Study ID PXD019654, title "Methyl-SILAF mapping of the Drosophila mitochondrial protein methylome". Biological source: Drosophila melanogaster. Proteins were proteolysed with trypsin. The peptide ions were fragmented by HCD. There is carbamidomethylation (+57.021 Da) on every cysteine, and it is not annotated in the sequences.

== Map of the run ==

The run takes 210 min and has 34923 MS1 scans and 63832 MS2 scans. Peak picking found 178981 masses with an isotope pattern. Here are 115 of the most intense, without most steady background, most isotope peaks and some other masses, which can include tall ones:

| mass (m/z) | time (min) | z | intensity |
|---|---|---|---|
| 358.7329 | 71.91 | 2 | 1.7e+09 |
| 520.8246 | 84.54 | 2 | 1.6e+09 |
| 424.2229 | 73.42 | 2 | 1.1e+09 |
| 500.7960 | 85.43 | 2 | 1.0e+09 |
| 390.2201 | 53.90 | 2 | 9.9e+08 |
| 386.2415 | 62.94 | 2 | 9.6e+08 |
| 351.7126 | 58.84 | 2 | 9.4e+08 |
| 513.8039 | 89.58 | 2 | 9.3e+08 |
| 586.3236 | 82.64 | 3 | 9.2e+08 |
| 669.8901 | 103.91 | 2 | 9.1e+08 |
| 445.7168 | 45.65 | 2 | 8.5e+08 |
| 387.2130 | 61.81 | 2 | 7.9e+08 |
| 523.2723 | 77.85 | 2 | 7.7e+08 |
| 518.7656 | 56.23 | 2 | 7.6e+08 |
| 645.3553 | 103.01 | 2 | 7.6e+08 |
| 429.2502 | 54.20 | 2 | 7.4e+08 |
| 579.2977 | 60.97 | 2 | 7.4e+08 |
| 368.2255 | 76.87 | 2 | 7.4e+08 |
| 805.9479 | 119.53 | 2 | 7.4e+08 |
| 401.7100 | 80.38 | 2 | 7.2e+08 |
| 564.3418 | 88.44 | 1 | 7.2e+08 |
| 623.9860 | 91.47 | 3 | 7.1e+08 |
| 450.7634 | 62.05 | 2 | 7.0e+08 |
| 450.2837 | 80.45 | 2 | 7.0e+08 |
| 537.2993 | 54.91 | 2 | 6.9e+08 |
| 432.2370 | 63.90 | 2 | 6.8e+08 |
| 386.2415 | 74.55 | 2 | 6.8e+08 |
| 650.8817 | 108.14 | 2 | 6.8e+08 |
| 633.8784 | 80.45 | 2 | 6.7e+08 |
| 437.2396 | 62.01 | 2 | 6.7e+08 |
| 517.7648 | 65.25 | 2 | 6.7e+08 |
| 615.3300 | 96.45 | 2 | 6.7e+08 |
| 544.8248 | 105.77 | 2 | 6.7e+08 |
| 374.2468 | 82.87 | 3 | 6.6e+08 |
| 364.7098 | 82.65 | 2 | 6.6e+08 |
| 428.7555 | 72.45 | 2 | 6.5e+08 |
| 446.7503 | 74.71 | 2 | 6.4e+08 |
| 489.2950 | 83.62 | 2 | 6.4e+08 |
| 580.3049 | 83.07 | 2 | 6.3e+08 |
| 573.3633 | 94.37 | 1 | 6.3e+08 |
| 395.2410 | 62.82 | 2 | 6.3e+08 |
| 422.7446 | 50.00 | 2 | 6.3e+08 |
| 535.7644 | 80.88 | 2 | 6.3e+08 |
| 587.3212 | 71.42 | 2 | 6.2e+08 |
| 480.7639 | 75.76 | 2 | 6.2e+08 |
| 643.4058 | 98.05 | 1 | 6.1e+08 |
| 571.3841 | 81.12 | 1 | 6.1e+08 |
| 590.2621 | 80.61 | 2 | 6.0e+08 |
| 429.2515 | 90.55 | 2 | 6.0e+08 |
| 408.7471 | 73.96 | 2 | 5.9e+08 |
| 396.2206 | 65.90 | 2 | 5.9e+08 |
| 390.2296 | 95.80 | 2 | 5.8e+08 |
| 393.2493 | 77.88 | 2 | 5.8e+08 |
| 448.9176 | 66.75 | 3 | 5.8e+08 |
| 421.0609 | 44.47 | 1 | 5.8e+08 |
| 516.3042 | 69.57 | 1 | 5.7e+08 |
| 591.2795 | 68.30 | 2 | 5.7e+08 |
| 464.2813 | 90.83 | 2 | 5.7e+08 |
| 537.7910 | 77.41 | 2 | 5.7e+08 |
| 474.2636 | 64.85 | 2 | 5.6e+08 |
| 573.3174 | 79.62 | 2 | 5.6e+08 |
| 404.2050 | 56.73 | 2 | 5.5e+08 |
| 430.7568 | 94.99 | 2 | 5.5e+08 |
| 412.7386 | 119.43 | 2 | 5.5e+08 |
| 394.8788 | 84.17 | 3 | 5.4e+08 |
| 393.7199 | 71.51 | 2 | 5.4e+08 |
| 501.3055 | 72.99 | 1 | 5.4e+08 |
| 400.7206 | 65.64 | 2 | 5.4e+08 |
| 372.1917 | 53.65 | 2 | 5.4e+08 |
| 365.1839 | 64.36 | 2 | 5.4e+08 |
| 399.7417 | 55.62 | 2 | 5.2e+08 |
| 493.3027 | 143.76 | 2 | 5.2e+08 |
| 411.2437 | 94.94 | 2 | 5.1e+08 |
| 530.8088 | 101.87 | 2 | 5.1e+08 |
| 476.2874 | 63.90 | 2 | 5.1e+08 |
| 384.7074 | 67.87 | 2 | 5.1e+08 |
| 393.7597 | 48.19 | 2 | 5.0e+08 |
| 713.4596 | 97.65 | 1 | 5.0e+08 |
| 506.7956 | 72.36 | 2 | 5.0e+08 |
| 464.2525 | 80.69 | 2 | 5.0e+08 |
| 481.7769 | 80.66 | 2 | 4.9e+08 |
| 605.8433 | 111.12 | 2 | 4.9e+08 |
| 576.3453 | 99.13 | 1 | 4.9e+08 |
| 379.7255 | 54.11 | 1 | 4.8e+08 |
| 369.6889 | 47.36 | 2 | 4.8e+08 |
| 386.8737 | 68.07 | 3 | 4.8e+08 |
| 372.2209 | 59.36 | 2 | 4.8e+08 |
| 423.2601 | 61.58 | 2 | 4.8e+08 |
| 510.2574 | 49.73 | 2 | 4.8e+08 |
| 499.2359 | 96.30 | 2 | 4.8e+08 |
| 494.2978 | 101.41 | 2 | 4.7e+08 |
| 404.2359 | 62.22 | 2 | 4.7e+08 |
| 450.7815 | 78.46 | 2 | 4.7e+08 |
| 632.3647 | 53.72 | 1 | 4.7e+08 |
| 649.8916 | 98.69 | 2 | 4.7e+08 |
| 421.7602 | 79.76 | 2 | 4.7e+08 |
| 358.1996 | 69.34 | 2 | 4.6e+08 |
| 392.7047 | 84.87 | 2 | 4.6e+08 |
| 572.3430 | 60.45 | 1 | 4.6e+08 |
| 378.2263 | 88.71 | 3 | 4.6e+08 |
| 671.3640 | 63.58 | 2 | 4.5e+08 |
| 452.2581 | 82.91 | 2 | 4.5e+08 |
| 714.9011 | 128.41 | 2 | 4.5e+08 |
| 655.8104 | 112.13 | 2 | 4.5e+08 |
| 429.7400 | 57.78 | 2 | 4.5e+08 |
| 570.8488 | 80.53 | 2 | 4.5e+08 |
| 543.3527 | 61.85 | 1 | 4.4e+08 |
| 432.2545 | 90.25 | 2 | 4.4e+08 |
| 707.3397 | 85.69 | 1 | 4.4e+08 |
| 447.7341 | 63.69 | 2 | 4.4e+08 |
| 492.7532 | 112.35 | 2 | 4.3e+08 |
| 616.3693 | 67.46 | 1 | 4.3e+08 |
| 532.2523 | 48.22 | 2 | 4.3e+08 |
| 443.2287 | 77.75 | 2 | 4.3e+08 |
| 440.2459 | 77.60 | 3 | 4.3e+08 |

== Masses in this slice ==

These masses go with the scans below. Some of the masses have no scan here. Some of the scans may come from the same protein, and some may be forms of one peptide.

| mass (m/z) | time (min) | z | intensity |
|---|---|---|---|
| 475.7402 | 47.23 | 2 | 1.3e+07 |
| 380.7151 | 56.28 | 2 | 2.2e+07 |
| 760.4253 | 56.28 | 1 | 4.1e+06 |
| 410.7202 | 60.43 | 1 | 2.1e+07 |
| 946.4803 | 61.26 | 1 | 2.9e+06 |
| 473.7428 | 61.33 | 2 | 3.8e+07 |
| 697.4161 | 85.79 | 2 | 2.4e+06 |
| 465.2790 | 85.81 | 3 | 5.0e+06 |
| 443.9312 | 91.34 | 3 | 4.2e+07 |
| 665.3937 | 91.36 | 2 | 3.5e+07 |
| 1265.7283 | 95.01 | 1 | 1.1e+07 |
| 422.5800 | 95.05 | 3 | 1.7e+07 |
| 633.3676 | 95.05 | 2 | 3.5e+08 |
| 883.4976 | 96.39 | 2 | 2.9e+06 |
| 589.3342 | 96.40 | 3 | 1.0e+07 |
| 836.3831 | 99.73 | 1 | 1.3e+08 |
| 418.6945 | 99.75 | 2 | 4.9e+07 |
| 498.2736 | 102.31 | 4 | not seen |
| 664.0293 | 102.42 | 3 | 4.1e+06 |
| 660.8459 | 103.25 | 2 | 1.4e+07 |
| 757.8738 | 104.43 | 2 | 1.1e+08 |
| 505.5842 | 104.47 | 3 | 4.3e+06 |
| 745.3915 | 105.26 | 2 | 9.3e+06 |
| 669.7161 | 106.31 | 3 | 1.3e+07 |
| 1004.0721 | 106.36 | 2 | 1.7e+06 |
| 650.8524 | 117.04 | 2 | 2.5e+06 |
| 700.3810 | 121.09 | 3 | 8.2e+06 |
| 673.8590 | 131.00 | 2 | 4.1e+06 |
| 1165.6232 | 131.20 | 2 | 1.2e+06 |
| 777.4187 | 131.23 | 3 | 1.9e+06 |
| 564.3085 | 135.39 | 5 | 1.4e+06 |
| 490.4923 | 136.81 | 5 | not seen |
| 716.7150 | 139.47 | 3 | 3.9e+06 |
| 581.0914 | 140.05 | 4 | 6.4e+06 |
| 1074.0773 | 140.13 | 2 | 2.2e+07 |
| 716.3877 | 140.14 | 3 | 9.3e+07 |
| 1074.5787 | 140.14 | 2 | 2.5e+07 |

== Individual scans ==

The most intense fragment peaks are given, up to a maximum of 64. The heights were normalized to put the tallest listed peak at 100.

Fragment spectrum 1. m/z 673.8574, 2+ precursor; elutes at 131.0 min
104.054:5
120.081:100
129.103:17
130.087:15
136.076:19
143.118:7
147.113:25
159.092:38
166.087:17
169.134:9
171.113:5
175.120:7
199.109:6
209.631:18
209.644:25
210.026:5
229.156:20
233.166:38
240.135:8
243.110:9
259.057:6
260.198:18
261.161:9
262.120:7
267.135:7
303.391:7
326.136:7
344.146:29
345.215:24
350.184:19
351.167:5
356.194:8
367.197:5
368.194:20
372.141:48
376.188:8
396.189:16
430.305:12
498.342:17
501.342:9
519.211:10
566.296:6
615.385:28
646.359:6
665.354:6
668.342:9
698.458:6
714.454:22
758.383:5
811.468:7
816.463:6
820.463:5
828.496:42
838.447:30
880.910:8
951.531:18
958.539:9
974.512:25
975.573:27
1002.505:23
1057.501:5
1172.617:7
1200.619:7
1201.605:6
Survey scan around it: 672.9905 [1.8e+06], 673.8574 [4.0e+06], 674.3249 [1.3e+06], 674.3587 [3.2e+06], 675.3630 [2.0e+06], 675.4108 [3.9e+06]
Rank 1: (fo)-DDLFNVNAGIIK, 0.85
Source protein: Malate dehydrogenase, mitochondrial (Mdh2, Q9VEB1)
Interpreted peaks: 120.081 is imm F; 372.141 is b3; 828.496 is y8; 233.166 is int. LF-CO; 344.146 is a3; 615.385 is y6; 975.573 is y9; 147.113 is y1; 714.454 is y7; 260.198 is y2; 129.103 is y1-H2O; 130.087 is y1-NH3; 430.305 is y4; 519.211 is b4; 501.342 is y5; 261.161 is int. LF; 958.539 is y9-NH3; 243.110 is int. NAG; 356.194 is int. NAGI; 376.188 is int. DLF; 143.118 is int. GI-CO; 811.468 is y8-NH3; 262.120 is int. FN; 259.057 is b2; 171.113 is int. GI

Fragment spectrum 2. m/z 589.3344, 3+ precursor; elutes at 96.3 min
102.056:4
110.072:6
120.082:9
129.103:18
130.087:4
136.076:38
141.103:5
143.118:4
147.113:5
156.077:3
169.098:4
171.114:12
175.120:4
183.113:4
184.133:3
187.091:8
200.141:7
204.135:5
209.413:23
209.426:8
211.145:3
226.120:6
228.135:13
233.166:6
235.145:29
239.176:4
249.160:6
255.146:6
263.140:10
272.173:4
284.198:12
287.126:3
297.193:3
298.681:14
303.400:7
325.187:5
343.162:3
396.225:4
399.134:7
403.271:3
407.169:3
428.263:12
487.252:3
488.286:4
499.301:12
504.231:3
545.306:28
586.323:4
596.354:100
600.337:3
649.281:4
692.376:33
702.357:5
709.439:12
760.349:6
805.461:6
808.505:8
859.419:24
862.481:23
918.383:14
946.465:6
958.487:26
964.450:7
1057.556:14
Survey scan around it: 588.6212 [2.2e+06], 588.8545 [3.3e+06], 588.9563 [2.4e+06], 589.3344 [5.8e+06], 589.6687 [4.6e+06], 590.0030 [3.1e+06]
Rank 1: GDSLKGSDVVVIPAGVPR, 0.99
Source protein: Malate dehydrogenase, mitochondrial (Mdh2, Q9VEB1)
Interpreted peaks: 596.354 is y6; 958.487 is b10; 859.419 is b9; 298.681 is y6++; 1057.556 is b11; 228.135 is int. AGV; 428.263 is y4; 709.439 is y7; 499.301 is y5; 808.505 is y8; 255.146 is y2-NH3; 760.349 is b8; 226.120 is int. PAG; 325.187 is int. PAGV; 175.120 is y1; 272.173 is y2

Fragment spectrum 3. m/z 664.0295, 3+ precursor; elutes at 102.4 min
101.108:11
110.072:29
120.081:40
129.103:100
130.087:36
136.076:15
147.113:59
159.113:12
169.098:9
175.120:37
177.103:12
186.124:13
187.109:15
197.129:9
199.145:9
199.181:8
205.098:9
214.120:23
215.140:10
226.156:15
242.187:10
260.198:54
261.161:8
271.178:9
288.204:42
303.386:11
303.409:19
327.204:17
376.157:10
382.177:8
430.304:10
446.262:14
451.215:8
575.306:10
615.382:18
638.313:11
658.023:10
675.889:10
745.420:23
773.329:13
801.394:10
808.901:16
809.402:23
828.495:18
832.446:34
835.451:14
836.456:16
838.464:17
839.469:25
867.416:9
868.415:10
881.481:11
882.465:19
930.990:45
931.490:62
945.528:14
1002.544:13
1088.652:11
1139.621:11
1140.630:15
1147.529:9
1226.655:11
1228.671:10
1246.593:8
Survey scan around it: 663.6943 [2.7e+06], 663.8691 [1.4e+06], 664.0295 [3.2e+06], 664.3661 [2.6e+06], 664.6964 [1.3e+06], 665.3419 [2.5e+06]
Rank 1: KPGMTRDDLFNVNAGIIK at M+1, 0.99
Source protein: Malate dehydrogenase, mitochondrial (Mdh2, Q9VEB1)
Interpreted peaks: 129.103 is y1-H2O; 931.490 is y17++ iso1; 147.113 is y1; 260.198 is y2; 930.990 is y17++; 120.081 is imm F; 130.087 is y1-NH3; 809.402 is b15++ iso1; 882.465 is y16++; 828.495 is y8; 615.382 is y6; 808.901 is b15++; 226.156 is b2; 101.108 is a1; 638.313 is b11++; 1088.652 is y10; 430.304 is y4; 242.187 is y2-H2O; 658.023 is precursor-NH3+++; 451.215 is b8++

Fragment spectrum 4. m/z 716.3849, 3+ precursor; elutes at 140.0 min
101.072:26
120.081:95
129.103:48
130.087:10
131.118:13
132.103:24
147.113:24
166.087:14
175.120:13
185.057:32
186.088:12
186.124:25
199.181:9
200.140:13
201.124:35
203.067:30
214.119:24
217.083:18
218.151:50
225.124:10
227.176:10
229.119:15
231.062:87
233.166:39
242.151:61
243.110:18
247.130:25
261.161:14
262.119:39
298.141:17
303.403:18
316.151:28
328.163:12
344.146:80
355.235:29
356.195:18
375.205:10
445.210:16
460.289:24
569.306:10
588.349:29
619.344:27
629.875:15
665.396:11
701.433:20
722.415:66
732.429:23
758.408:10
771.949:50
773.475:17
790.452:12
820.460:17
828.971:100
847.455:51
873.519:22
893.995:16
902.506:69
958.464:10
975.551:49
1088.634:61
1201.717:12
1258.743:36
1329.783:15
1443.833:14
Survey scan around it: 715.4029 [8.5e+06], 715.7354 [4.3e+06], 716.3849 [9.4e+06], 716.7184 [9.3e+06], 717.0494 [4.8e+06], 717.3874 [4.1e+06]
Rank 1: DDLFNVNAGIIKDISNSIAK, 0.99
Source protein: Malate dehydrogenase, mitochondrial (Mdh2, Q9VEB1)
Interpreted peaks: 828.971 is y16++; 120.081 is imm F; 231.062 is b2; 344.146 is b3; 902.506 is y17++; 722.415 is y14++; 242.151 is int. AGI; 1088.634 is y10; 847.455 is y8; 218.151 is y2; 771.949 is y15++; 975.551 is y9; 129.103 is y1-H2O; 262.119 is int. FN; 233.166 is int. LF-CO; 1258.743 is y12; 201.124 is y2-NH3; 203.067 is a2; 355.235 is int. AGII; 316.151 is a3; 619.344 is y6; 186.124 is int. NV-CO; 214.119 is int. NV; 147.113 is y1; 732.429 is y7; 356.195 is int. NAGI; 243.110 is int. NAG; 820.460 is y16-NH3++; 893.995 is y17-NH3++; 629.875 is y12++; 229.119 is int. DL; 1329.783 is y13; 261.161 is int. LF; 1443.833 is y14; 200.140 is y2-H2O; 1201.717 is y11; 186.088 is int. NA; 328.163 is int. NVN; 665.396 is y13++; 227.176 is int. II; 375.205 is int. LFN; 130.087 is y1-NH3; 199.181 is int. II-CO

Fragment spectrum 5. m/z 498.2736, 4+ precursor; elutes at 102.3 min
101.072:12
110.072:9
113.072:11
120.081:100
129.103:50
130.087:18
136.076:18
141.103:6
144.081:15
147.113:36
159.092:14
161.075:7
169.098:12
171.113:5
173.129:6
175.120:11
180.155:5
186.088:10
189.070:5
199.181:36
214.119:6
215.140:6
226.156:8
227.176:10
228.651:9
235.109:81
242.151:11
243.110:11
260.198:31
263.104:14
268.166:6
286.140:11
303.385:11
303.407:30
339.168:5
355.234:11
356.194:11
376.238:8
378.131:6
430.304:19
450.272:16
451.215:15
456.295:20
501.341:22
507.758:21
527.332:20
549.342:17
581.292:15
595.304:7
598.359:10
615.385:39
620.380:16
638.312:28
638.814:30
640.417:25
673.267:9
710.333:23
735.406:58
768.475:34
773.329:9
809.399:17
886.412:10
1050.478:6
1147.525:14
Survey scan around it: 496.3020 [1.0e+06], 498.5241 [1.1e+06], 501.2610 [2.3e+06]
Rank 1: KPGMTRDDLFNVNAGIIK at M+1, 0.99
Source protein: Malate dehydrogenase, mitochondrial (Mdh2, Q9VEB1)
Interpreted peaks: 120.081 is imm F; 129.103 is y1-H2O; 615.385 is y6; 147.113 is y1; 260.198 is y2; 638.814 is b11++ iso1; 638.312 is b11++; 501.341 is y5; 507.758 is b9++; 430.304 is y4; 130.087 is y1-NH3; 581.292 is b10++; 451.215 is b8++; 242.151 is int. AGI; 355.234 is int. AGII; 356.194 is int. NAGI; 243.110 is int. NAG; 598.359 is y6-NH3; 226.156 is b2

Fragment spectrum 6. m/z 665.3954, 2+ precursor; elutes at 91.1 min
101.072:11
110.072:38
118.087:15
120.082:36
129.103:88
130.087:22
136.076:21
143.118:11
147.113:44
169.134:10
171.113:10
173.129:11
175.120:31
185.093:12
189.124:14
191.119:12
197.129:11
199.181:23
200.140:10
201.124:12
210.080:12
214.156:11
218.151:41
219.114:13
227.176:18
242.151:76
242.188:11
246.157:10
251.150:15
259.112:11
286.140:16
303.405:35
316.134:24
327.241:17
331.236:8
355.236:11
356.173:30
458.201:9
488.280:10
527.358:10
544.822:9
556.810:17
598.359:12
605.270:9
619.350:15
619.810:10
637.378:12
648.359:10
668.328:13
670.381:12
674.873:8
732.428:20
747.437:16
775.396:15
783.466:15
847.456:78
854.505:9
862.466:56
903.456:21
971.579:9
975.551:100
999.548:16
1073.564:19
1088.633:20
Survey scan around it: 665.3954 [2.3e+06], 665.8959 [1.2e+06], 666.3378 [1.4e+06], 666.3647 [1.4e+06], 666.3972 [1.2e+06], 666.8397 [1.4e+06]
Relative to scan 4, this peptide measures about 817.36 Da lighter. Recurring here: that scan's y1, y2, y7, y8, y9 and y10.
Rank 1: AGIIKDISNSIAK, 0.99
Source protein: Malate dehydrogenase, mitochondrial (Mdh2, Q9VEB1)
Interpreted peaks: 975.551 is y9; 129.103 is y1-H2O; 847.456 is y8; 242.151 is b3; 147.113 is y1; 218.151 is y2; 130.087 is y1-NH3; 732.428 is y7; 1088.633 is y10; 327.241 is a4; 999.548 is b10; 598.359 is b6; 201.124 is y2-NH3; 101.072 is a2; 214.156 is a3; 355.236 is b4; 488.280 is y9++; 200.140 is y2-H2O; 544.822 is y10++; 331.236 is y3

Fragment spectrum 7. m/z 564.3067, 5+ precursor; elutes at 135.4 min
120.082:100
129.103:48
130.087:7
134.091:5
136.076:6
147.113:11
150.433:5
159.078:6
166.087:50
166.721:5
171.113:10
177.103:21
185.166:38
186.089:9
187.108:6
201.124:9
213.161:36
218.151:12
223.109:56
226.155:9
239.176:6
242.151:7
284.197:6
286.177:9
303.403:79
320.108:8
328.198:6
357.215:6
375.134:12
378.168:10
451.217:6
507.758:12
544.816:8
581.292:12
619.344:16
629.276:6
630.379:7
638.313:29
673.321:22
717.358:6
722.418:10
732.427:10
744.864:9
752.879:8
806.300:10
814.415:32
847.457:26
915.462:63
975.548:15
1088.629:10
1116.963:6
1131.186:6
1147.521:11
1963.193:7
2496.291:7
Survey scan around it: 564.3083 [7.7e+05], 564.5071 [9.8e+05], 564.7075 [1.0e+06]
Relative to scan 4, this peptide measures about 670.36 Da heavier. Recurring here: scan 4's y1, y2, y6, y7, y8, y9, y10 and y14++.
Rank 1: KPGMTRDDLFNVNAGIIKDISNSIAK, 0.99
Source protein: Malate dehydrogenase, mitochondrial (Mdh2, Q9VEB1)
Interpreted peaks: 120.082 is imm F; 129.103 is y1-H2O; 638.313 is b11++; 847.457 is y8; 619.344 is y6; 975.548 is y9; 218.151 is y2; 507.758 is b9++; 581.292 is b10++; 147.113 is y1; 722.418 is y14++; 732.427 is y7; 1088.629 is y10; 226.155 is b2; 744.864 is b13++; 201.124 is y2-NH3; 544.816 is y10++; 242.151 is int. AGI; 130.087 is y1-NH3; 284.197 is int. GII; 451.217 is b8++; 357.215 is int. IKD

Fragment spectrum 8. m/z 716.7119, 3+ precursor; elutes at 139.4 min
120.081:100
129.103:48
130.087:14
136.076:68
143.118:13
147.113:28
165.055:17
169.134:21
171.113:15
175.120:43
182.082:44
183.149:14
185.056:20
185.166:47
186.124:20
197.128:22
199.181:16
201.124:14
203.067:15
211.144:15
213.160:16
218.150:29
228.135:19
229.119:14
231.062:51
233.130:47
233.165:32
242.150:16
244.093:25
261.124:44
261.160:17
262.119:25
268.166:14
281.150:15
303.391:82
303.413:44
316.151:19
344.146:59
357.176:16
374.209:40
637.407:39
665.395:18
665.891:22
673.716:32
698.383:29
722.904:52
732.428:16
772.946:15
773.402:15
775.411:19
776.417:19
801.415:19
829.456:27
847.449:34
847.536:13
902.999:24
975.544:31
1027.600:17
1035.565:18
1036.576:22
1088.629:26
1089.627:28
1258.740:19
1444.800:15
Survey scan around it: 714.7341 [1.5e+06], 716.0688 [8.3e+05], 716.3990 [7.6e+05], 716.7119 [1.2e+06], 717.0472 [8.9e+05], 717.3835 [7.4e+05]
Relative to scan 4, this peptide measures about 0.98 Da heavier. Shared peaks include that scan's y1, y2, y7, y8, y9, y10, y12 and y13++. Moved by the same mass, divided by the ion's charge: that scan's y14 to 1444.800, y14++ to 722.904, y16++ to 829.456, y17++ to 902.999.
Rank 1: DDLFNVN(deam)AGIIKDISNSIAK, 0.98
Source protein: Malate dehydrogenase, mitochondrial (Mdh2, Q9VEB1)
Interpreted peaks: 120.081 is imm F; 344.146 is b3; 722.904 is y14++; 231.062 is b2; 129.103 is y1-H2O; 847.449 is y8; 975.544 is y9; 218.150 is y2; 147.113 is y1; 1089.627 is y10 iso1; 829.456 is y16++; 1088.629 is y10; 244.093 is int. N(deam)AG; 902.999 is y17++; 665.891 is y13++ iso1; 1258.740 is y12; 316.151 is a3; 665.395 is y13++; 242.150 is int. AGI; 732.428 is y7; 357.176 is int. N(deam)AGI; 203.067 is a2; 1444.800 is y14; 130.087 is y1-NH3; 201.124 is y2-NH3

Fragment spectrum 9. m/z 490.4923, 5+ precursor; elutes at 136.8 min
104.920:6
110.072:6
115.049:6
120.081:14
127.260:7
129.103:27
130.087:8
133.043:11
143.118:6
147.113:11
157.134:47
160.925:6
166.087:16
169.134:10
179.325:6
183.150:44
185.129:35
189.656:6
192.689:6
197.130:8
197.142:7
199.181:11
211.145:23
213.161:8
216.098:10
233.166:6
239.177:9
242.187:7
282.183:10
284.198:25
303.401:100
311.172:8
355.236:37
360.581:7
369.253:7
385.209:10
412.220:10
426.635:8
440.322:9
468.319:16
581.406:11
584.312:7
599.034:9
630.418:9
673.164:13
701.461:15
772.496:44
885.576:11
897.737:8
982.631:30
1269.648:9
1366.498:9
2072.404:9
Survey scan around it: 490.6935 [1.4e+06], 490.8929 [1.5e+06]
Rank 1: ALVAIITNPVNTCVPIAAEILKK, 0.99
Source protein: Malate dehydrogenase, mitochondrial (Mdh2, Q9VEB1)
Interpreted peaks: 157.134 is a2; 772.496 is y7; 355.236 is b4; 185.129 is b2; 982.631 is y9; 129.103 is y1-H2O; 284.198 is b3; 468.319 is b5; 701.461 is y6; 147.113 is y1; 581.406 is b6; 133.043 is imm C(cam); 885.576 is y8; 385.209 is int. IAAE; 412.220 is int. TNPV; 282.183 is int. PIA; 630.418 is y5; 440.322 is a5; 130.087 is y1-NH3; 311.172 is int. NPV

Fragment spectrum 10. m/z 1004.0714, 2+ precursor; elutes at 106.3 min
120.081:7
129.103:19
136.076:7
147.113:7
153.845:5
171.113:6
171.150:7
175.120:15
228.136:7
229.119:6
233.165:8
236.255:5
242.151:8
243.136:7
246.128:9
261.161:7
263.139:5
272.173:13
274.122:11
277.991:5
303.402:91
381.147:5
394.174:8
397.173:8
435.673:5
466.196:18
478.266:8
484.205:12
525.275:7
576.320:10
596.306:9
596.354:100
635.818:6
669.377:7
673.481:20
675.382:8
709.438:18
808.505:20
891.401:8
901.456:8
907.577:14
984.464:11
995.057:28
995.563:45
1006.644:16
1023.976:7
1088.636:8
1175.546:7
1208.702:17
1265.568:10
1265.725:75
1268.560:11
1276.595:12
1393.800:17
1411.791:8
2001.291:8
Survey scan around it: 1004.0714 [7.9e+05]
Compared with scan 2, this peptide measures about 241.15 Da heavier. Shared peaks include scan 2's y1, y2, y6, y7 and y8.
Rank 1: QLGDSLKGSDVVVIPAGVPR, 0.99
Source protein: Malate dehydrogenase, mitochondrial (Mdh2, Q9VEB1)
Interpreted peaks: 596.354 is y6; 1265.725 is y13; 995.563 is precursor-NH3++; 995.057 is precursor-H2O++; 808.505 is y8; 709.438 is y7; 1208.702 is y12; 1006.644 is y10; 175.120 is y1; 907.577 is y9; 272.173 is y2; 484.205 is b5-NH3; 984.464 is b10-NH3; 596.306 is b6-H2O; 242.151 is b2; 397.173 is b4-NH3; 1411.791 is b14; 228.136 is int. AGV; 171.113 is int. LG

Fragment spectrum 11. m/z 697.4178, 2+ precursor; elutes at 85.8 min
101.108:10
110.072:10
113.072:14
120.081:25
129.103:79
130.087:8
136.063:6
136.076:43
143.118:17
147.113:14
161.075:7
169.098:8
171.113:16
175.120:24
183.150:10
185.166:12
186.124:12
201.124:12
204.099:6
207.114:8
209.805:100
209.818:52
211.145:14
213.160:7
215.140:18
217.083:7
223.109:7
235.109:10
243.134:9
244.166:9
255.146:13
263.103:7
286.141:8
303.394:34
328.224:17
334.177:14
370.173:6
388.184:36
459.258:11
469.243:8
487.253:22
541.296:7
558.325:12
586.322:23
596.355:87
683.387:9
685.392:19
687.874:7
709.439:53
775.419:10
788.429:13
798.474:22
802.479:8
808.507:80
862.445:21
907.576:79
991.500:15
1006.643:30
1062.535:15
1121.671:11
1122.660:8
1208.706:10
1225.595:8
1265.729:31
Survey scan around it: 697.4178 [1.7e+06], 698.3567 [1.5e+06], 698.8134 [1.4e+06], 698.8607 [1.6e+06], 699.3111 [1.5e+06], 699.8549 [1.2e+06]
Against scan 2, the neutral mass is about 372.16 Da lighter. Recurring here: scan 2's y1, y6, y7 and y8. Shifted by that mass: that scan's b8 to 388.184 (b4 here), b9 to 487.253 (b5 here), b10 to 586.322 (b6 here), b11 to 685.392 (b7 here).
Rank 1: KGSDVVVIPAGVPR, 0.99
Source protein: Malate dehydrogenase, mitochondrial (Mdh2, Q9VEB1)
Interpreted peaks: 596.355 is y6; 808.507 is y8; 907.576 is y9; 709.439 is y7; 388.184 is b4; 1265.729 is y13; 1006.643 is y10; 175.120 is y1; 586.322 is b6; 487.253 is b5; 798.474 is b8; 685.392 is b7; 211.145 is int. IP; 255.146 is b3-H2O; 186.124 is b2; 558.325 is a6; 185.166 is int. VI-CO; 1121.671 is y11; 459.258 is a5; 1208.706 is y12; 101.108 is a1; 183.150 is int. IP-CO; 169.098 is b2-NH3; 469.243 is b5-H2O; 1122.660 is b12; 213.160 is int. VI; 370.173 is b4-H2O

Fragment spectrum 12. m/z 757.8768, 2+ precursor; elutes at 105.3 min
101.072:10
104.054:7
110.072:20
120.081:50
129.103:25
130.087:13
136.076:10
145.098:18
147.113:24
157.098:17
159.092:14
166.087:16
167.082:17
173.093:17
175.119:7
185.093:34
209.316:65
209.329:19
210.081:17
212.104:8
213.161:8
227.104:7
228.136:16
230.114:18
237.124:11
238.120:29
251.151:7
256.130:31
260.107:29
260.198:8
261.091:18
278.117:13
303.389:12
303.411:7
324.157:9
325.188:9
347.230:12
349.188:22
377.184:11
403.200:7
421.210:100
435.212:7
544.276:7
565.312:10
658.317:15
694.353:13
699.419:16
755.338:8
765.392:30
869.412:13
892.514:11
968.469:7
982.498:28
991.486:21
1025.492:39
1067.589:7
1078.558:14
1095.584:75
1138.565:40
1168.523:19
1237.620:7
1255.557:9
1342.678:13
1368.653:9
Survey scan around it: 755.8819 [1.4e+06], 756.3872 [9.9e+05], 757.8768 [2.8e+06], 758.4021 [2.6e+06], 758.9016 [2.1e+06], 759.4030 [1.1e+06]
Rank 1: TAGFIGADQLGDSLK and a sodium ion in place of a proton (+21.982 Da), position not fixed by the fragments, 0.90
Source protein: Malate dehydrogenase, mitochondrial (Mdh2, Q9VEB1)
Interpreted peaks: 120.081 is imm F; 1138.565 is y11; 1025.492 is y10; 129.103 is y1-H2O; 147.113 is y1; 349.188 is a4; 1168.523 is b12; 145.098 is a2; 230.114 is b3; 173.093 is b2; 1342.678 is y13; 130.087 is y1-NH3; 347.230 is y3; 377.184 is b4; 101.072 is imm Q; 1255.557 is b13; 1368.653 is b14; 755.338 is b8; 212.104 is b3-H2O; 260.198 is y2; 968.469 is y9

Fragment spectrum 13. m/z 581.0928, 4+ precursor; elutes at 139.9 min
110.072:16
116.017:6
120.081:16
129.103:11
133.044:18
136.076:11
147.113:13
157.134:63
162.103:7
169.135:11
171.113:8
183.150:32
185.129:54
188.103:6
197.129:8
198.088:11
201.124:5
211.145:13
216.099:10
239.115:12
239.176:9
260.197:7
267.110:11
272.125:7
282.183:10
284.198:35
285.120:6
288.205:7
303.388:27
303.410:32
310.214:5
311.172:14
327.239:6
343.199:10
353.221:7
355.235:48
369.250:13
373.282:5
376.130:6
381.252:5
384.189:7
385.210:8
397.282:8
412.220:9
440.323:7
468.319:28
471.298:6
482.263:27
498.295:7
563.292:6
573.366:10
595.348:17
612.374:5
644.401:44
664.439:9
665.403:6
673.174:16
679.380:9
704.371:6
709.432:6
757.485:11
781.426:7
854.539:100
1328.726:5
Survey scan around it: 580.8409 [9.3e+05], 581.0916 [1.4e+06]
Rank 1: ALVAIITNPVNTCVPIAAEILK at M+1, 0.98
Source protein: Malate dehydrogenase, mitochondrial (Mdh2, Q9VEB1)
Interpreted peaks: 854.539 is y8; 157.134 is a2; 185.129 is b2; 355.235 is b4; 644.401 is y6; 284.198 is b3; 183.150 is int. PI-CO; 468.319 is b5; 482.263 is int. PIAAE; 133.044 is imm C(cam); 595.348 is int. PIAAEI; 311.172 is int. NPV; 147.113 is y1; 211.145 is int. PI; 129.103 is y1-H2O; 757.485 is y7; 198.088 is int. TN-H2O; 169.135 is int. PV-CO; 216.099 is int. TN; 282.183 is int. PIA; 573.366 is y5; 412.220 is int. TNPV; 664.439 is b7-H2O; 171.113 is int. VA; 385.210 is int. IAAE; 197.129 is int. PV; 397.282 is int. LVAI; 272.125 is int. AAE; 353.221 is int. PIAA; 440.323 is a5; 260.197 is y2; 188.103 is int. TN-CO; 376.130 is int. NTC; 327.239 is a4; 310.214 is int. VPI; 381.252 is int. VPIA; 373.282 is y3; 1328.726 is y12

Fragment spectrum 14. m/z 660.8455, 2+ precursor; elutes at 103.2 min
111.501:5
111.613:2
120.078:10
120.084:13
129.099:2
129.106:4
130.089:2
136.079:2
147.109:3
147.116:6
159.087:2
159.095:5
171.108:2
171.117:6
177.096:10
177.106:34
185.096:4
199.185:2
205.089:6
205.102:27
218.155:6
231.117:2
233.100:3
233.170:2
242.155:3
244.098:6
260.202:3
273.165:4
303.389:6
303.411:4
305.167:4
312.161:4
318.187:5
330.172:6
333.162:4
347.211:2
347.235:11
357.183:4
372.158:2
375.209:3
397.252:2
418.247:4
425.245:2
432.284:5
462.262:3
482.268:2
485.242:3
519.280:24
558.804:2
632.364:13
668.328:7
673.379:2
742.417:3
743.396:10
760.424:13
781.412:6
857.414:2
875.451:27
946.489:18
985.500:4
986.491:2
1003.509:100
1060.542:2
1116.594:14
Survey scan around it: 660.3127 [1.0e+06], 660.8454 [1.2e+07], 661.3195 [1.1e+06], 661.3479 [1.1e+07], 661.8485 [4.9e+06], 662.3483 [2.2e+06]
Rank 1: GFIGADQLGDSLK, 0.99
Source protein: Malate dehydrogenase, mitochondrial (Mdh2, Q9VEB1)
Interpreted peaks: 1003.509 is y10; 875.451 is y8; 519.280 is y5; 946.489 is y9; 1116.594 is y11; 632.364 is y6; 760.424 is y7; 347.235 is y3; 743.396 is y7-NH3; 985.500 is y10-H2O; 462.262 is y4; 742.417 is y7-H2O; 986.491 is y10-NH3; 558.804 is y11++; 130.089 is y1-NH3

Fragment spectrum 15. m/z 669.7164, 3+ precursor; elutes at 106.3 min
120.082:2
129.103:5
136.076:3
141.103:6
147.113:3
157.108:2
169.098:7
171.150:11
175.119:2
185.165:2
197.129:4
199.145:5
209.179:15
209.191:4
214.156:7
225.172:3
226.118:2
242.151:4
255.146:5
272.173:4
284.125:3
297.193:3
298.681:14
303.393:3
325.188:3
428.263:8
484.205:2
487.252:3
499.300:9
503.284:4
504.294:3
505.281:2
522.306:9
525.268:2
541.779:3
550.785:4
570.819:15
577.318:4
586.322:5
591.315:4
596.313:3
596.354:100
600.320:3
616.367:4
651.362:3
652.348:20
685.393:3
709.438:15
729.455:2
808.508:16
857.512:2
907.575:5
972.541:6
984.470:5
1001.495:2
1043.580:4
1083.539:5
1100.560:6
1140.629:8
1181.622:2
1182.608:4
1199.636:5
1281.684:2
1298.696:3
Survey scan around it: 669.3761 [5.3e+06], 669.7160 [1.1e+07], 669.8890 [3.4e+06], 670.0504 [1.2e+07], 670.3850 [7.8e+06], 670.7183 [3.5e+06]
Same neutral mass as scan 10, in a different charge state and at about the same time. Shared peaks include that scan's b2, y1, y2, y6, y7, y8 and y9.
Rank 1: QLGDSLKGSDVVVIPAGVPR, 0.99
Source protein: Malate dehydrogenase, mitochondrial (Mdh2, Q9VEB1)
Interpreted peaks: 596.354 is y6; 808.508 is y8; 709.438 is y7; 298.681 is y6++; 171.150 is int. VV-CO; 499.300 is y5; 428.263 is y4; 214.156 is a2; 169.098 is int. PA; 1100.560 is b11; 141.103 is int. PA-CO; 1083.539 is b11-NH3; 984.470 is b10-NH3; 1199.636 is b12; 255.146 is y2-NH3; 199.145 is int. VV; 907.575 is y9; 272.173 is y2; 197.129 is int. VP; 1182.608 is b12-NH3; 591.315 is b12-H2O++; 242.151 is b2; 550.785 is b11++; 600.320 is b12++; 541.779 is b11-H2O++; 325.188 is int. PAGV; 1298.696 is b13; 1181.622 is b12-H2O; 226.118 is int. PAG; 157.108 is y1-H2O; 175.119 is y1; 1281.684 is b13-NH3; 484.205 is b5-NH3; 1001.495 is b10

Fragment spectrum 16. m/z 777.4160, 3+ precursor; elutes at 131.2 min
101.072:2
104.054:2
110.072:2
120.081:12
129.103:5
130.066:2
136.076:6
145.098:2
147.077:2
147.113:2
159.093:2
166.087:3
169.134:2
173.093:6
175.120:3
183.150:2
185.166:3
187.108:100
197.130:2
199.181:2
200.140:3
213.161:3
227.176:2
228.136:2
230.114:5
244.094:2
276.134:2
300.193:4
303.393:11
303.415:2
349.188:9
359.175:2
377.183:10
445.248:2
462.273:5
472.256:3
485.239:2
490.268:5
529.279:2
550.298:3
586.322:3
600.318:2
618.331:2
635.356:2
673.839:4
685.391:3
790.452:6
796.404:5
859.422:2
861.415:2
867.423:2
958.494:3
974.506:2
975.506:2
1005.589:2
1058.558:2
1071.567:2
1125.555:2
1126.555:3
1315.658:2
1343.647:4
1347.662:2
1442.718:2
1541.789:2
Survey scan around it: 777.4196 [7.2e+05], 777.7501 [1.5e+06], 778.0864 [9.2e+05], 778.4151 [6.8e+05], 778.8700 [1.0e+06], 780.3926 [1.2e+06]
Against scan 12, this peptide measures about 815.49 Da heavier. Shared peaks include scan 12's b2, b3 and b4.
Rank 1: TAGFIGADQLGDSLKGSDVVVIPA, 0.90
Source protein: Malate dehydrogenase, mitochondrial (Mdh2, Q9VEB1)
Interpreted peaks: 187.108 is y2; 120.081 is imm F; 377.183 is b4; 349.188 is a4; 173.093 is b2; 490.268 is b5; 230.114 is b3; 462.273 is a5; 300.193 is y3; 472.256 is b5-H2O; 185.166 is int. VI-CO; 213.161 is int. VI; 145.098 is a2; 861.415 is b9; 276.134 is int. AGF; 975.506 is b10 iso1; 600.318 is b7-H2O; 359.175 is b4-H2O; 974.506 is b10; 867.423 is b18++; 618.331 is b7; 529.279 is b6-H2O; 244.094 is int. DQ; 101.072 is imm Q

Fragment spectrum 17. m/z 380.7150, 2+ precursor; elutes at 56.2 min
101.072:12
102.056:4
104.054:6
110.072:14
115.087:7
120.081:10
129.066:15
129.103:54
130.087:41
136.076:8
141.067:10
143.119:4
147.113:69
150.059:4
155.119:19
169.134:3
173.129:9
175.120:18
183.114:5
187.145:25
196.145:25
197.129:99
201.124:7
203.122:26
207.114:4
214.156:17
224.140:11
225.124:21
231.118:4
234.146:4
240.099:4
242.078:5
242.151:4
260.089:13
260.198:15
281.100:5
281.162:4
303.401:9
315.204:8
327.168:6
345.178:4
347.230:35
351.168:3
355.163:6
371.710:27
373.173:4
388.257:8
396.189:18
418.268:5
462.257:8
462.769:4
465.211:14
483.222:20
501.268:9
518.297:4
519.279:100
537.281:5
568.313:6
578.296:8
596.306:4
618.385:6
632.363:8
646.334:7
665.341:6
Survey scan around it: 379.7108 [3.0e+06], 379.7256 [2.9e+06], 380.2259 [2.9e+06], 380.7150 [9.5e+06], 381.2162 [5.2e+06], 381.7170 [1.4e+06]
Against scan 14, the neutral mass is about 560.26 Da lighter. Shared peaks include that scan's y3, y4, y5 and y6.
Rank 1: QLGDSLK, 0.99
Source protein: Malate dehydrogenase, mitochondrial (Mdh2, Q9VEB1)
Interpreted peaks: 519.279 is y5; 147.113 is y1; 129.103 is y1-H2O; 130.087 is y1-NH3; 347.230 is y3; 371.710 is precursor-H2O++; 225.124 is b2-NH3; 483.222 is b5-H2O; 396.189 is b4-H2O; 214.156 is a2; 260.198 is y2; 260.089 is int. GDS; 101.072 is a1; 224.140 is b2-H2O; 501.268 is y5-H2O; 173.129 is int. SL-CO; 632.363 is y6; 462.257 is y4; 201.124 is int. SL; 242.078 is int. GDS-H2O; 183.114 is int. SL-H2O; 242.151 is b2; 281.162 is b3-H2O; 596.306 is b6-H2O; 373.173 is int. LGDS

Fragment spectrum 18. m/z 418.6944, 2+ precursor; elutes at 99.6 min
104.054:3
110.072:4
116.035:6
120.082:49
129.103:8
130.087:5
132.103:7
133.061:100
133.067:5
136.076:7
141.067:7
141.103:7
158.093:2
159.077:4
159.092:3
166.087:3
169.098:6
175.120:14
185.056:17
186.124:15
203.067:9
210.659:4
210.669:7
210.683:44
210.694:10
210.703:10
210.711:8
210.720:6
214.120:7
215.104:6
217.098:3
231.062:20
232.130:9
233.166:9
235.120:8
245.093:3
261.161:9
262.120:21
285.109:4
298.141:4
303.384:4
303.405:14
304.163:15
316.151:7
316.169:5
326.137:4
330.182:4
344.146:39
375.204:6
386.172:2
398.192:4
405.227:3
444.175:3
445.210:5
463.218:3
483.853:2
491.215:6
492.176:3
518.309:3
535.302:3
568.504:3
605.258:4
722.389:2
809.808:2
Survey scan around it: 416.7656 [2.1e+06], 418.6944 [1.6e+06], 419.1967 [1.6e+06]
Relative to scan 8, the neutral mass is about 1311.74 Da lighter. Shared peaks include scan 8's b2 and b3. Moved by the same mass: that scan's y14 to 133.061 (y1 here).
Rank 1: DDLFNVN, 0.95
Source protein: Malate dehydrogenase, mitochondrial (Mdh2, Q9VEB1)
Interpreted peaks: 133.061 is y1; 120.082 is imm F; 344.146 is b3; 262.120 is int. FN; 231.062 is b2; 232.130 is y2; 203.067 is a2; 261.161 is int. LF; 233.166 is int. LF-CO; 316.151 is a3; 214.120 is y2-H2O; 375.204 is int. LFN; 116.035 is y1-NH3; 491.215 is b4; 215.104 is y2-NH3; 326.137 is b3-H2O; 605.258 is b5; 463.218 is a4

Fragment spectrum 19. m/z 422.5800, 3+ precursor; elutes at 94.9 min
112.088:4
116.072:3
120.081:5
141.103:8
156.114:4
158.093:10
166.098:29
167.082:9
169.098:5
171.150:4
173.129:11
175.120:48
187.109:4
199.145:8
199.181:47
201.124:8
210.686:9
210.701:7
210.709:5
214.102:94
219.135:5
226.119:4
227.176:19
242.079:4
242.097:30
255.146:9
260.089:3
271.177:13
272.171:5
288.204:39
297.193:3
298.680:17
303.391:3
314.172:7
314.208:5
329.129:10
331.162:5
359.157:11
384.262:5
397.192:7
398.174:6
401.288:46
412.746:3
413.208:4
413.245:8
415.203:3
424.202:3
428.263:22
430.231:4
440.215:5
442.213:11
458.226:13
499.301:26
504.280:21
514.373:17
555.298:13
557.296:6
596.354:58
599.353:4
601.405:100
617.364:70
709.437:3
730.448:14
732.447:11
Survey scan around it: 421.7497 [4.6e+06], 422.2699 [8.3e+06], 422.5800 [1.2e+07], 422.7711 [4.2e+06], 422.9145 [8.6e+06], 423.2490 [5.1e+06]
Compared with scan 11, the neutral mass is about 128.10 Da lighter. Shared peaks include scan 11's y1, y6 and y7. Shifted by that mass: that scan's b4 to 260.089 (b3 here), b5 to 359.157 (b4 here), b6 to 458.226 (b5 here), b7 to 557.296 (b6 here).
Rank 1: GSDVVVIPAGVPR, 0.99
Source protein: Malate dehydrogenase, mitochondrial (Mdh2, Q9VEB1)
Interpreted peaks: 596.354 is y6; 175.120 is y1; 499.301 is y5; 428.263 is y4; 298.680 is y6++; 458.226 is b5; 359.157 is b4; 158.093 is y1-NH3; 255.146 is y2-NH3; 314.172 is int. DVV; 557.296 is b6; 272.171 is y2; 331.162 is a4; 440.215 is b5-H2O; 430.231 is a5; 226.119 is int. PAG; 242.079 is b3-H2O; 112.088 is imm R-NH3; 709.437 is y7; 260.089 is b3

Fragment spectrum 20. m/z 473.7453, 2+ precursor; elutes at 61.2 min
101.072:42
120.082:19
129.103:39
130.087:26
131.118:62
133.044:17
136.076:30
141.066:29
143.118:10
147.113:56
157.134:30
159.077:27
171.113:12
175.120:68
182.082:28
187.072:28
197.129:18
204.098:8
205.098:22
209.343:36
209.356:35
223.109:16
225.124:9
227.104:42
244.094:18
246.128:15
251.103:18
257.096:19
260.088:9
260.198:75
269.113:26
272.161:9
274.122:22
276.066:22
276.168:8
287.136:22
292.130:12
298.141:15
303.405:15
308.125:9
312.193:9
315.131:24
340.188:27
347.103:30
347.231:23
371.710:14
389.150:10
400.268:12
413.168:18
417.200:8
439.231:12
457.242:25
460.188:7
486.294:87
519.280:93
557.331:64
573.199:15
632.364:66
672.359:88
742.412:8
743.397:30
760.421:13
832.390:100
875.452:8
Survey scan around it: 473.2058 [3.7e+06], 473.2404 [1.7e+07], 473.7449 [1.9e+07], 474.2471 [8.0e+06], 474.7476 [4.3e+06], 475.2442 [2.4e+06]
Against scan 17, the neutral mass is about 186.06 Da heavier. The peaks in common include scan 17's y1, y2, y3, y5 and y6.
Rank 1: ADQLGDSLK, 0.99
Source protein: Malate dehydrogenase, mitochondrial (Mdh2, Q9VEB1)
Interpreted peaks: 519.280 is y5; 260.198 is y2; 632.364 is y6; 147.113 is y1; 101.072 is imm Q; 129.103 is y1-H2O; 743.397 is y7-NH3; 187.072 is b2; 159.077 is a2; 130.087 is y1-NH3; 315.131 is b3; 347.231 is y3; 287.136 is a3; 371.710 is y7-H2O++; 760.421 is y7; 260.088 is int. GDS; 875.452 is y8; 742.412 is y7-H2O

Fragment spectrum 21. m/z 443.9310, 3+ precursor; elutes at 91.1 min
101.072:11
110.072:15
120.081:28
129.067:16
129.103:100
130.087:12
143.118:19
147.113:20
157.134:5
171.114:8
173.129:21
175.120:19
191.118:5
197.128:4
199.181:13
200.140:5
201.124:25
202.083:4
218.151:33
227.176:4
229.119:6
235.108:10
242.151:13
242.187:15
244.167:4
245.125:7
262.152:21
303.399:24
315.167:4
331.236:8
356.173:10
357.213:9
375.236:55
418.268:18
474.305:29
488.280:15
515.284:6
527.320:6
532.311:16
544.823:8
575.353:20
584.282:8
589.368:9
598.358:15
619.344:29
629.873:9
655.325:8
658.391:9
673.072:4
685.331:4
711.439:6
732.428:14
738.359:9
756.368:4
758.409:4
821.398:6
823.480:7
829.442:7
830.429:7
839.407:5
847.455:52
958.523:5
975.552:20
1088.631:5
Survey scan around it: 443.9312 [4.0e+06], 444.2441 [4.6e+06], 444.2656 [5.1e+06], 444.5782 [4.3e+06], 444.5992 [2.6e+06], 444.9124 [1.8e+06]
Same neutral mass as scan 6, at another charge and at about the same time. The peaks in common include that scan's y2, y3, y7, y8, y9, y9++, y10 and y10++.
Rank 1: AGIIKDISNSIAK, 0.99
Source protein: Malate dehydrogenase, mitochondrial (Mdh2, Q9VEB1)
Interpreted peaks: 129.103 is y1-H2O; 847.455 is y8; 218.151 is y2; 619.344 is y6; 201.124 is y2-NH3; 975.552 is y9; 147.113 is y1; 143.118 is int. GI-CO; 418.268 is y4; 532.311 is y5; 129.067 is b2; 242.187 is int. IK; 598.358 is b6; 488.280 is y9++; 732.428 is y7; 199.181 is int. II-CO; 242.151 is b3; 130.087 is y1-NH3; 101.072 is a2; 629.873 is y12++; 357.213 is int. IKD; 331.236 is y3; 544.823 is y10++; 171.114 is int. GI; 830.429 is y8-NH3; 829.442 is y8-H2O; 229.119 is int. DI; 515.284 is y5-NH3; 711.439 is b7; 1088.631 is y10; 200.140 is y2-H2O; 958.523 is y9-NH3; 315.167 is int. ISN; 227.176 is int. II; 202.083 is int. SN

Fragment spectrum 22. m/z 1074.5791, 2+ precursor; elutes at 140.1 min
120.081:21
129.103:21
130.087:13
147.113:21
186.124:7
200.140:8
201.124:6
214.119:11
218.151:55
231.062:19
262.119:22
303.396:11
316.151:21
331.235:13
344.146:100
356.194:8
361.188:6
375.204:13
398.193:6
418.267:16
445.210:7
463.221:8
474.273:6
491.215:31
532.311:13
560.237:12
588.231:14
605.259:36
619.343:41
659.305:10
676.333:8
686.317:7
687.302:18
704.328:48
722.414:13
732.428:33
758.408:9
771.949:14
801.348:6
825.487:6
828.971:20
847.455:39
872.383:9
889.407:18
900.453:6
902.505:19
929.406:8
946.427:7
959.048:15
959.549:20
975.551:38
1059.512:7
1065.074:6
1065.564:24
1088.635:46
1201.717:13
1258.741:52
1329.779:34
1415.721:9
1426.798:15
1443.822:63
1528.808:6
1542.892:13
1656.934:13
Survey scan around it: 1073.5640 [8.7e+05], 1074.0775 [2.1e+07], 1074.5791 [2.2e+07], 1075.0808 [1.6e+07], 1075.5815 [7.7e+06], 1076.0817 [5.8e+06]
Rank 1: DDLFNVNAGIIKDISNSIAK at M+1, 0.99
Source protein: Malate dehydrogenase, mitochondrial (Mdh2, Q9VEB1)
Interpreted peaks: 344.146 is b3; 1443.822 is y14; 218.151 is y2; 1258.741 is y12; 704.328 is b6; 1088.635 is y10; 619.343 is y6; 847.455 is y8; 975.551 is y9; 605.259 is b5; 1329.779 is y13; 732.428 is y7; 491.215 is b4; 1065.564 is precursor-NH3++; 262.119 is int. FN; 316.151 is a3; 129.103 is y1-H2O; 120.081 is imm F; 147.113 is y1; 828.971 is y16++; 959.549 is y18++ iso1; 231.062 is b2; 902.505 is y17++; 687.302 is b6-NH3; 889.407 is b8; 418.267 is y4; 1426.798 is y14-NH3; 959.048 is y18++; 771.949 is y15++; 588.231 is b5-NH3; 375.204 is int. LFN; 722.414 is y14++; 1542.892 is y15; 1656.934 is y16; 532.311 is y5; 130.087 is y1-NH3; 331.235 is y3; 1201.717 is y11; 214.119 is int. NV; 872.383 is b8-NH3; 1415.721 is b13; 200.140 is y2-H2O; 463.221 is a4; 676.333 is a6; 356.194 is int. NAGI; 929.406 is b9-NH3; 1059.512 is b10; 186.124 is int. NV-CO; 686.317 is b6-H2O; 946.427 is b9; 801.348 is b7-NH3; 1528.808 is b14; 201.124 is y2-NH3; 900.453 is b17-NH3++; 361.188 is int. FNV; 1065.074 is precursor-H2O++; 474.273 is int. LFNV

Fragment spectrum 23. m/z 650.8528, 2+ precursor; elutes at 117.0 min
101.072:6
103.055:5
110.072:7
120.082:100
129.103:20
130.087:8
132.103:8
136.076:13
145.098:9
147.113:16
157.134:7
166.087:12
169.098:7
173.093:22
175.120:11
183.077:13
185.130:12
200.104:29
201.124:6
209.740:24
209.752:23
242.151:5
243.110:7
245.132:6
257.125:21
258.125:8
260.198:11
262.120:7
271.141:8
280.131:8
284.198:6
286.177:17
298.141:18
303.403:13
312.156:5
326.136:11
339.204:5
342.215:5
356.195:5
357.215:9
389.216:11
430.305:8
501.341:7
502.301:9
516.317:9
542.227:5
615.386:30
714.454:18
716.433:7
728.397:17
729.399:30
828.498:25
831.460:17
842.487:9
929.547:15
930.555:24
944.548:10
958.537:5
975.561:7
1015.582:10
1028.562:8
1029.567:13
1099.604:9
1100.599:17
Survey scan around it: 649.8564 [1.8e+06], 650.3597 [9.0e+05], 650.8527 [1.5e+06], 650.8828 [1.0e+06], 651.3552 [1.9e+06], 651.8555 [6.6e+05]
Rank 1: D(-h2o)DLFNVNAGIIK, 0.45; DD(-h2o)LFNVNAGIIK, 0.45
Localization is not certain.
Source protein: Malate dehydrogenase, mitochondrial (Mdh2, Q9VEB1)
Interpreted peaks (best match): 120.082 is imm F; 615.386 is y6; 828.498 is y8; 129.103 is y1-H2O; 298.141 is a3; 714.454 is y7; 147.113 is y1; 326.136 is b3; 260.198 is y2; 130.087 is y1-NH3; 430.305 is y4; 501.341 is y5; 975.561 is y9; 243.110 is int. NAG; 284.198 is int. GII; 242.151 is int. AGI; 356.195 is int. NAGI; 958.537 is y9-NH3

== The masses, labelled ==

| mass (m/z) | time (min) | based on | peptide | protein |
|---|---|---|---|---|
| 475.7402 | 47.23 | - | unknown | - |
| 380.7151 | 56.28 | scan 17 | QLGDSLK | Mdh2 |
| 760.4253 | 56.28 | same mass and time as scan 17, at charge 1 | QLGDSLK | Mdh2 |
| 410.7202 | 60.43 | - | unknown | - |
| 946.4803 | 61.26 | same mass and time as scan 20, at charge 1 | ADQLGDSLK | Mdh2 |
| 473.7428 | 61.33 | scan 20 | ADQLGDSLK | Mdh2 |
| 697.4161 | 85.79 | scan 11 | KGSDVVVIPAGVPR | Mdh2 |
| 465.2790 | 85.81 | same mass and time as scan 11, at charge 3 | KGSDVVVIPAGVPR | Mdh2 |
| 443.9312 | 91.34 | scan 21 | AGIIKDISNSIAK | Mdh2 |
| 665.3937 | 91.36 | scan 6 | AGIIKDISNSIAK | Mdh2 |
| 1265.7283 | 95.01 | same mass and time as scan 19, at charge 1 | GSDVVVIPAGVPR | Mdh2 |
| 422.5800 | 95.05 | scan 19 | GSDVVVIPAGVPR | Mdh2 |
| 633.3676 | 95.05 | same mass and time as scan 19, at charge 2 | GSDVVVIPAGVPR | Mdh2 |
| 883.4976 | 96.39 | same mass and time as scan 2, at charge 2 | GDSLKGSDVVVIPAGVPR | Mdh2 |
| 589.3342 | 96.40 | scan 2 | GDSLKGSDVVVIPAGVPR | Mdh2 |
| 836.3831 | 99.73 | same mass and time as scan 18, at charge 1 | DDLFNVN | Mdh2 |
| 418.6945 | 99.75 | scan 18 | DDLFNVN | Mdh2 |
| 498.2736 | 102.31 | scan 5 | KPGMTRDDLFNVNAGIIK at M+1 | Mdh2 |
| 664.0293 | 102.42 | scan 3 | KPGMTRDDLFNVNAGIIK at M+1 | Mdh2 |
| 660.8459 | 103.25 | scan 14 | GFIGADQLGDSLK | Mdh2 |
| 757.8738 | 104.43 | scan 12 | TAGFIGADQLGDSLK with a sodium ion in place of a proton (+21.982 Da); the site is not settled | Mdh2 |
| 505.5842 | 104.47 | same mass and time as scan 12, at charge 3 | TAGFIGADQLGDSLK, carrying a sodium ion in place of a proton (+21.982 Da) at an undetermined site | Mdh2 |
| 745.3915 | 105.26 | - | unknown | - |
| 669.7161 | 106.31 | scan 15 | QLGDSLKGSDVVVIPAGVPR | Mdh2 |
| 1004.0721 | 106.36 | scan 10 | QLGDSLKGSDVVVIPAGVPR | Mdh2 |
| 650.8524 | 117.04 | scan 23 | D(-h2o)DLFNVNAGIIK (site uncertain) | Mdh2 |
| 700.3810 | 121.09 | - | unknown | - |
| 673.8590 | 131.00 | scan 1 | (fo)-DDLFNVNAGIIK | Mdh2 |
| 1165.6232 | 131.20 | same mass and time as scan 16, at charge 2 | TAGFIGADQLGDSLKGSDVVVIPA | Mdh2 |
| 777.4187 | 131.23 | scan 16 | TAGFIGADQLGDSLKGSDVVVIPA | Mdh2 |
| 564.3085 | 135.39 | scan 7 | KPGMTRDDLFNVNAGIIKDISNSIAK | Mdh2 |
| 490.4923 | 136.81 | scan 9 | ALVAIITNPVNTCVPIAAEILKK | Mdh2 |
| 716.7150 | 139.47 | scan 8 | DDLFNVN(deam)AGIIKDISNSIAK | Mdh2 |
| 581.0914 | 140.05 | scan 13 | ALVAIITNPVNTCVPIAAEILK at M+1 | Mdh2 |
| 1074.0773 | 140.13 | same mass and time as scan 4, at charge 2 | DDLFNVNAGIIKDISNSIAK | Mdh2 |
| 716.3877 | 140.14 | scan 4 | DDLFNVNAGIIKDISNSIAK | Mdh2 |
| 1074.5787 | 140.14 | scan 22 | DDLFNVNAGIIKDISNSIAK at M+1 | Mdh2 |

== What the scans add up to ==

- Scans 1, 2, 3, 4, 5, 6, 7, 8, 9, 10, 11, 12, 13, 14, 15, 16, 17, 18, 19, 20, 21, 22 and 23: 17 peptides of Malate dehydrogenase, mitochondrial (Mdh2, Q9VEB1). These scans cover residues 77-130 and 135-157 of its 336 residues.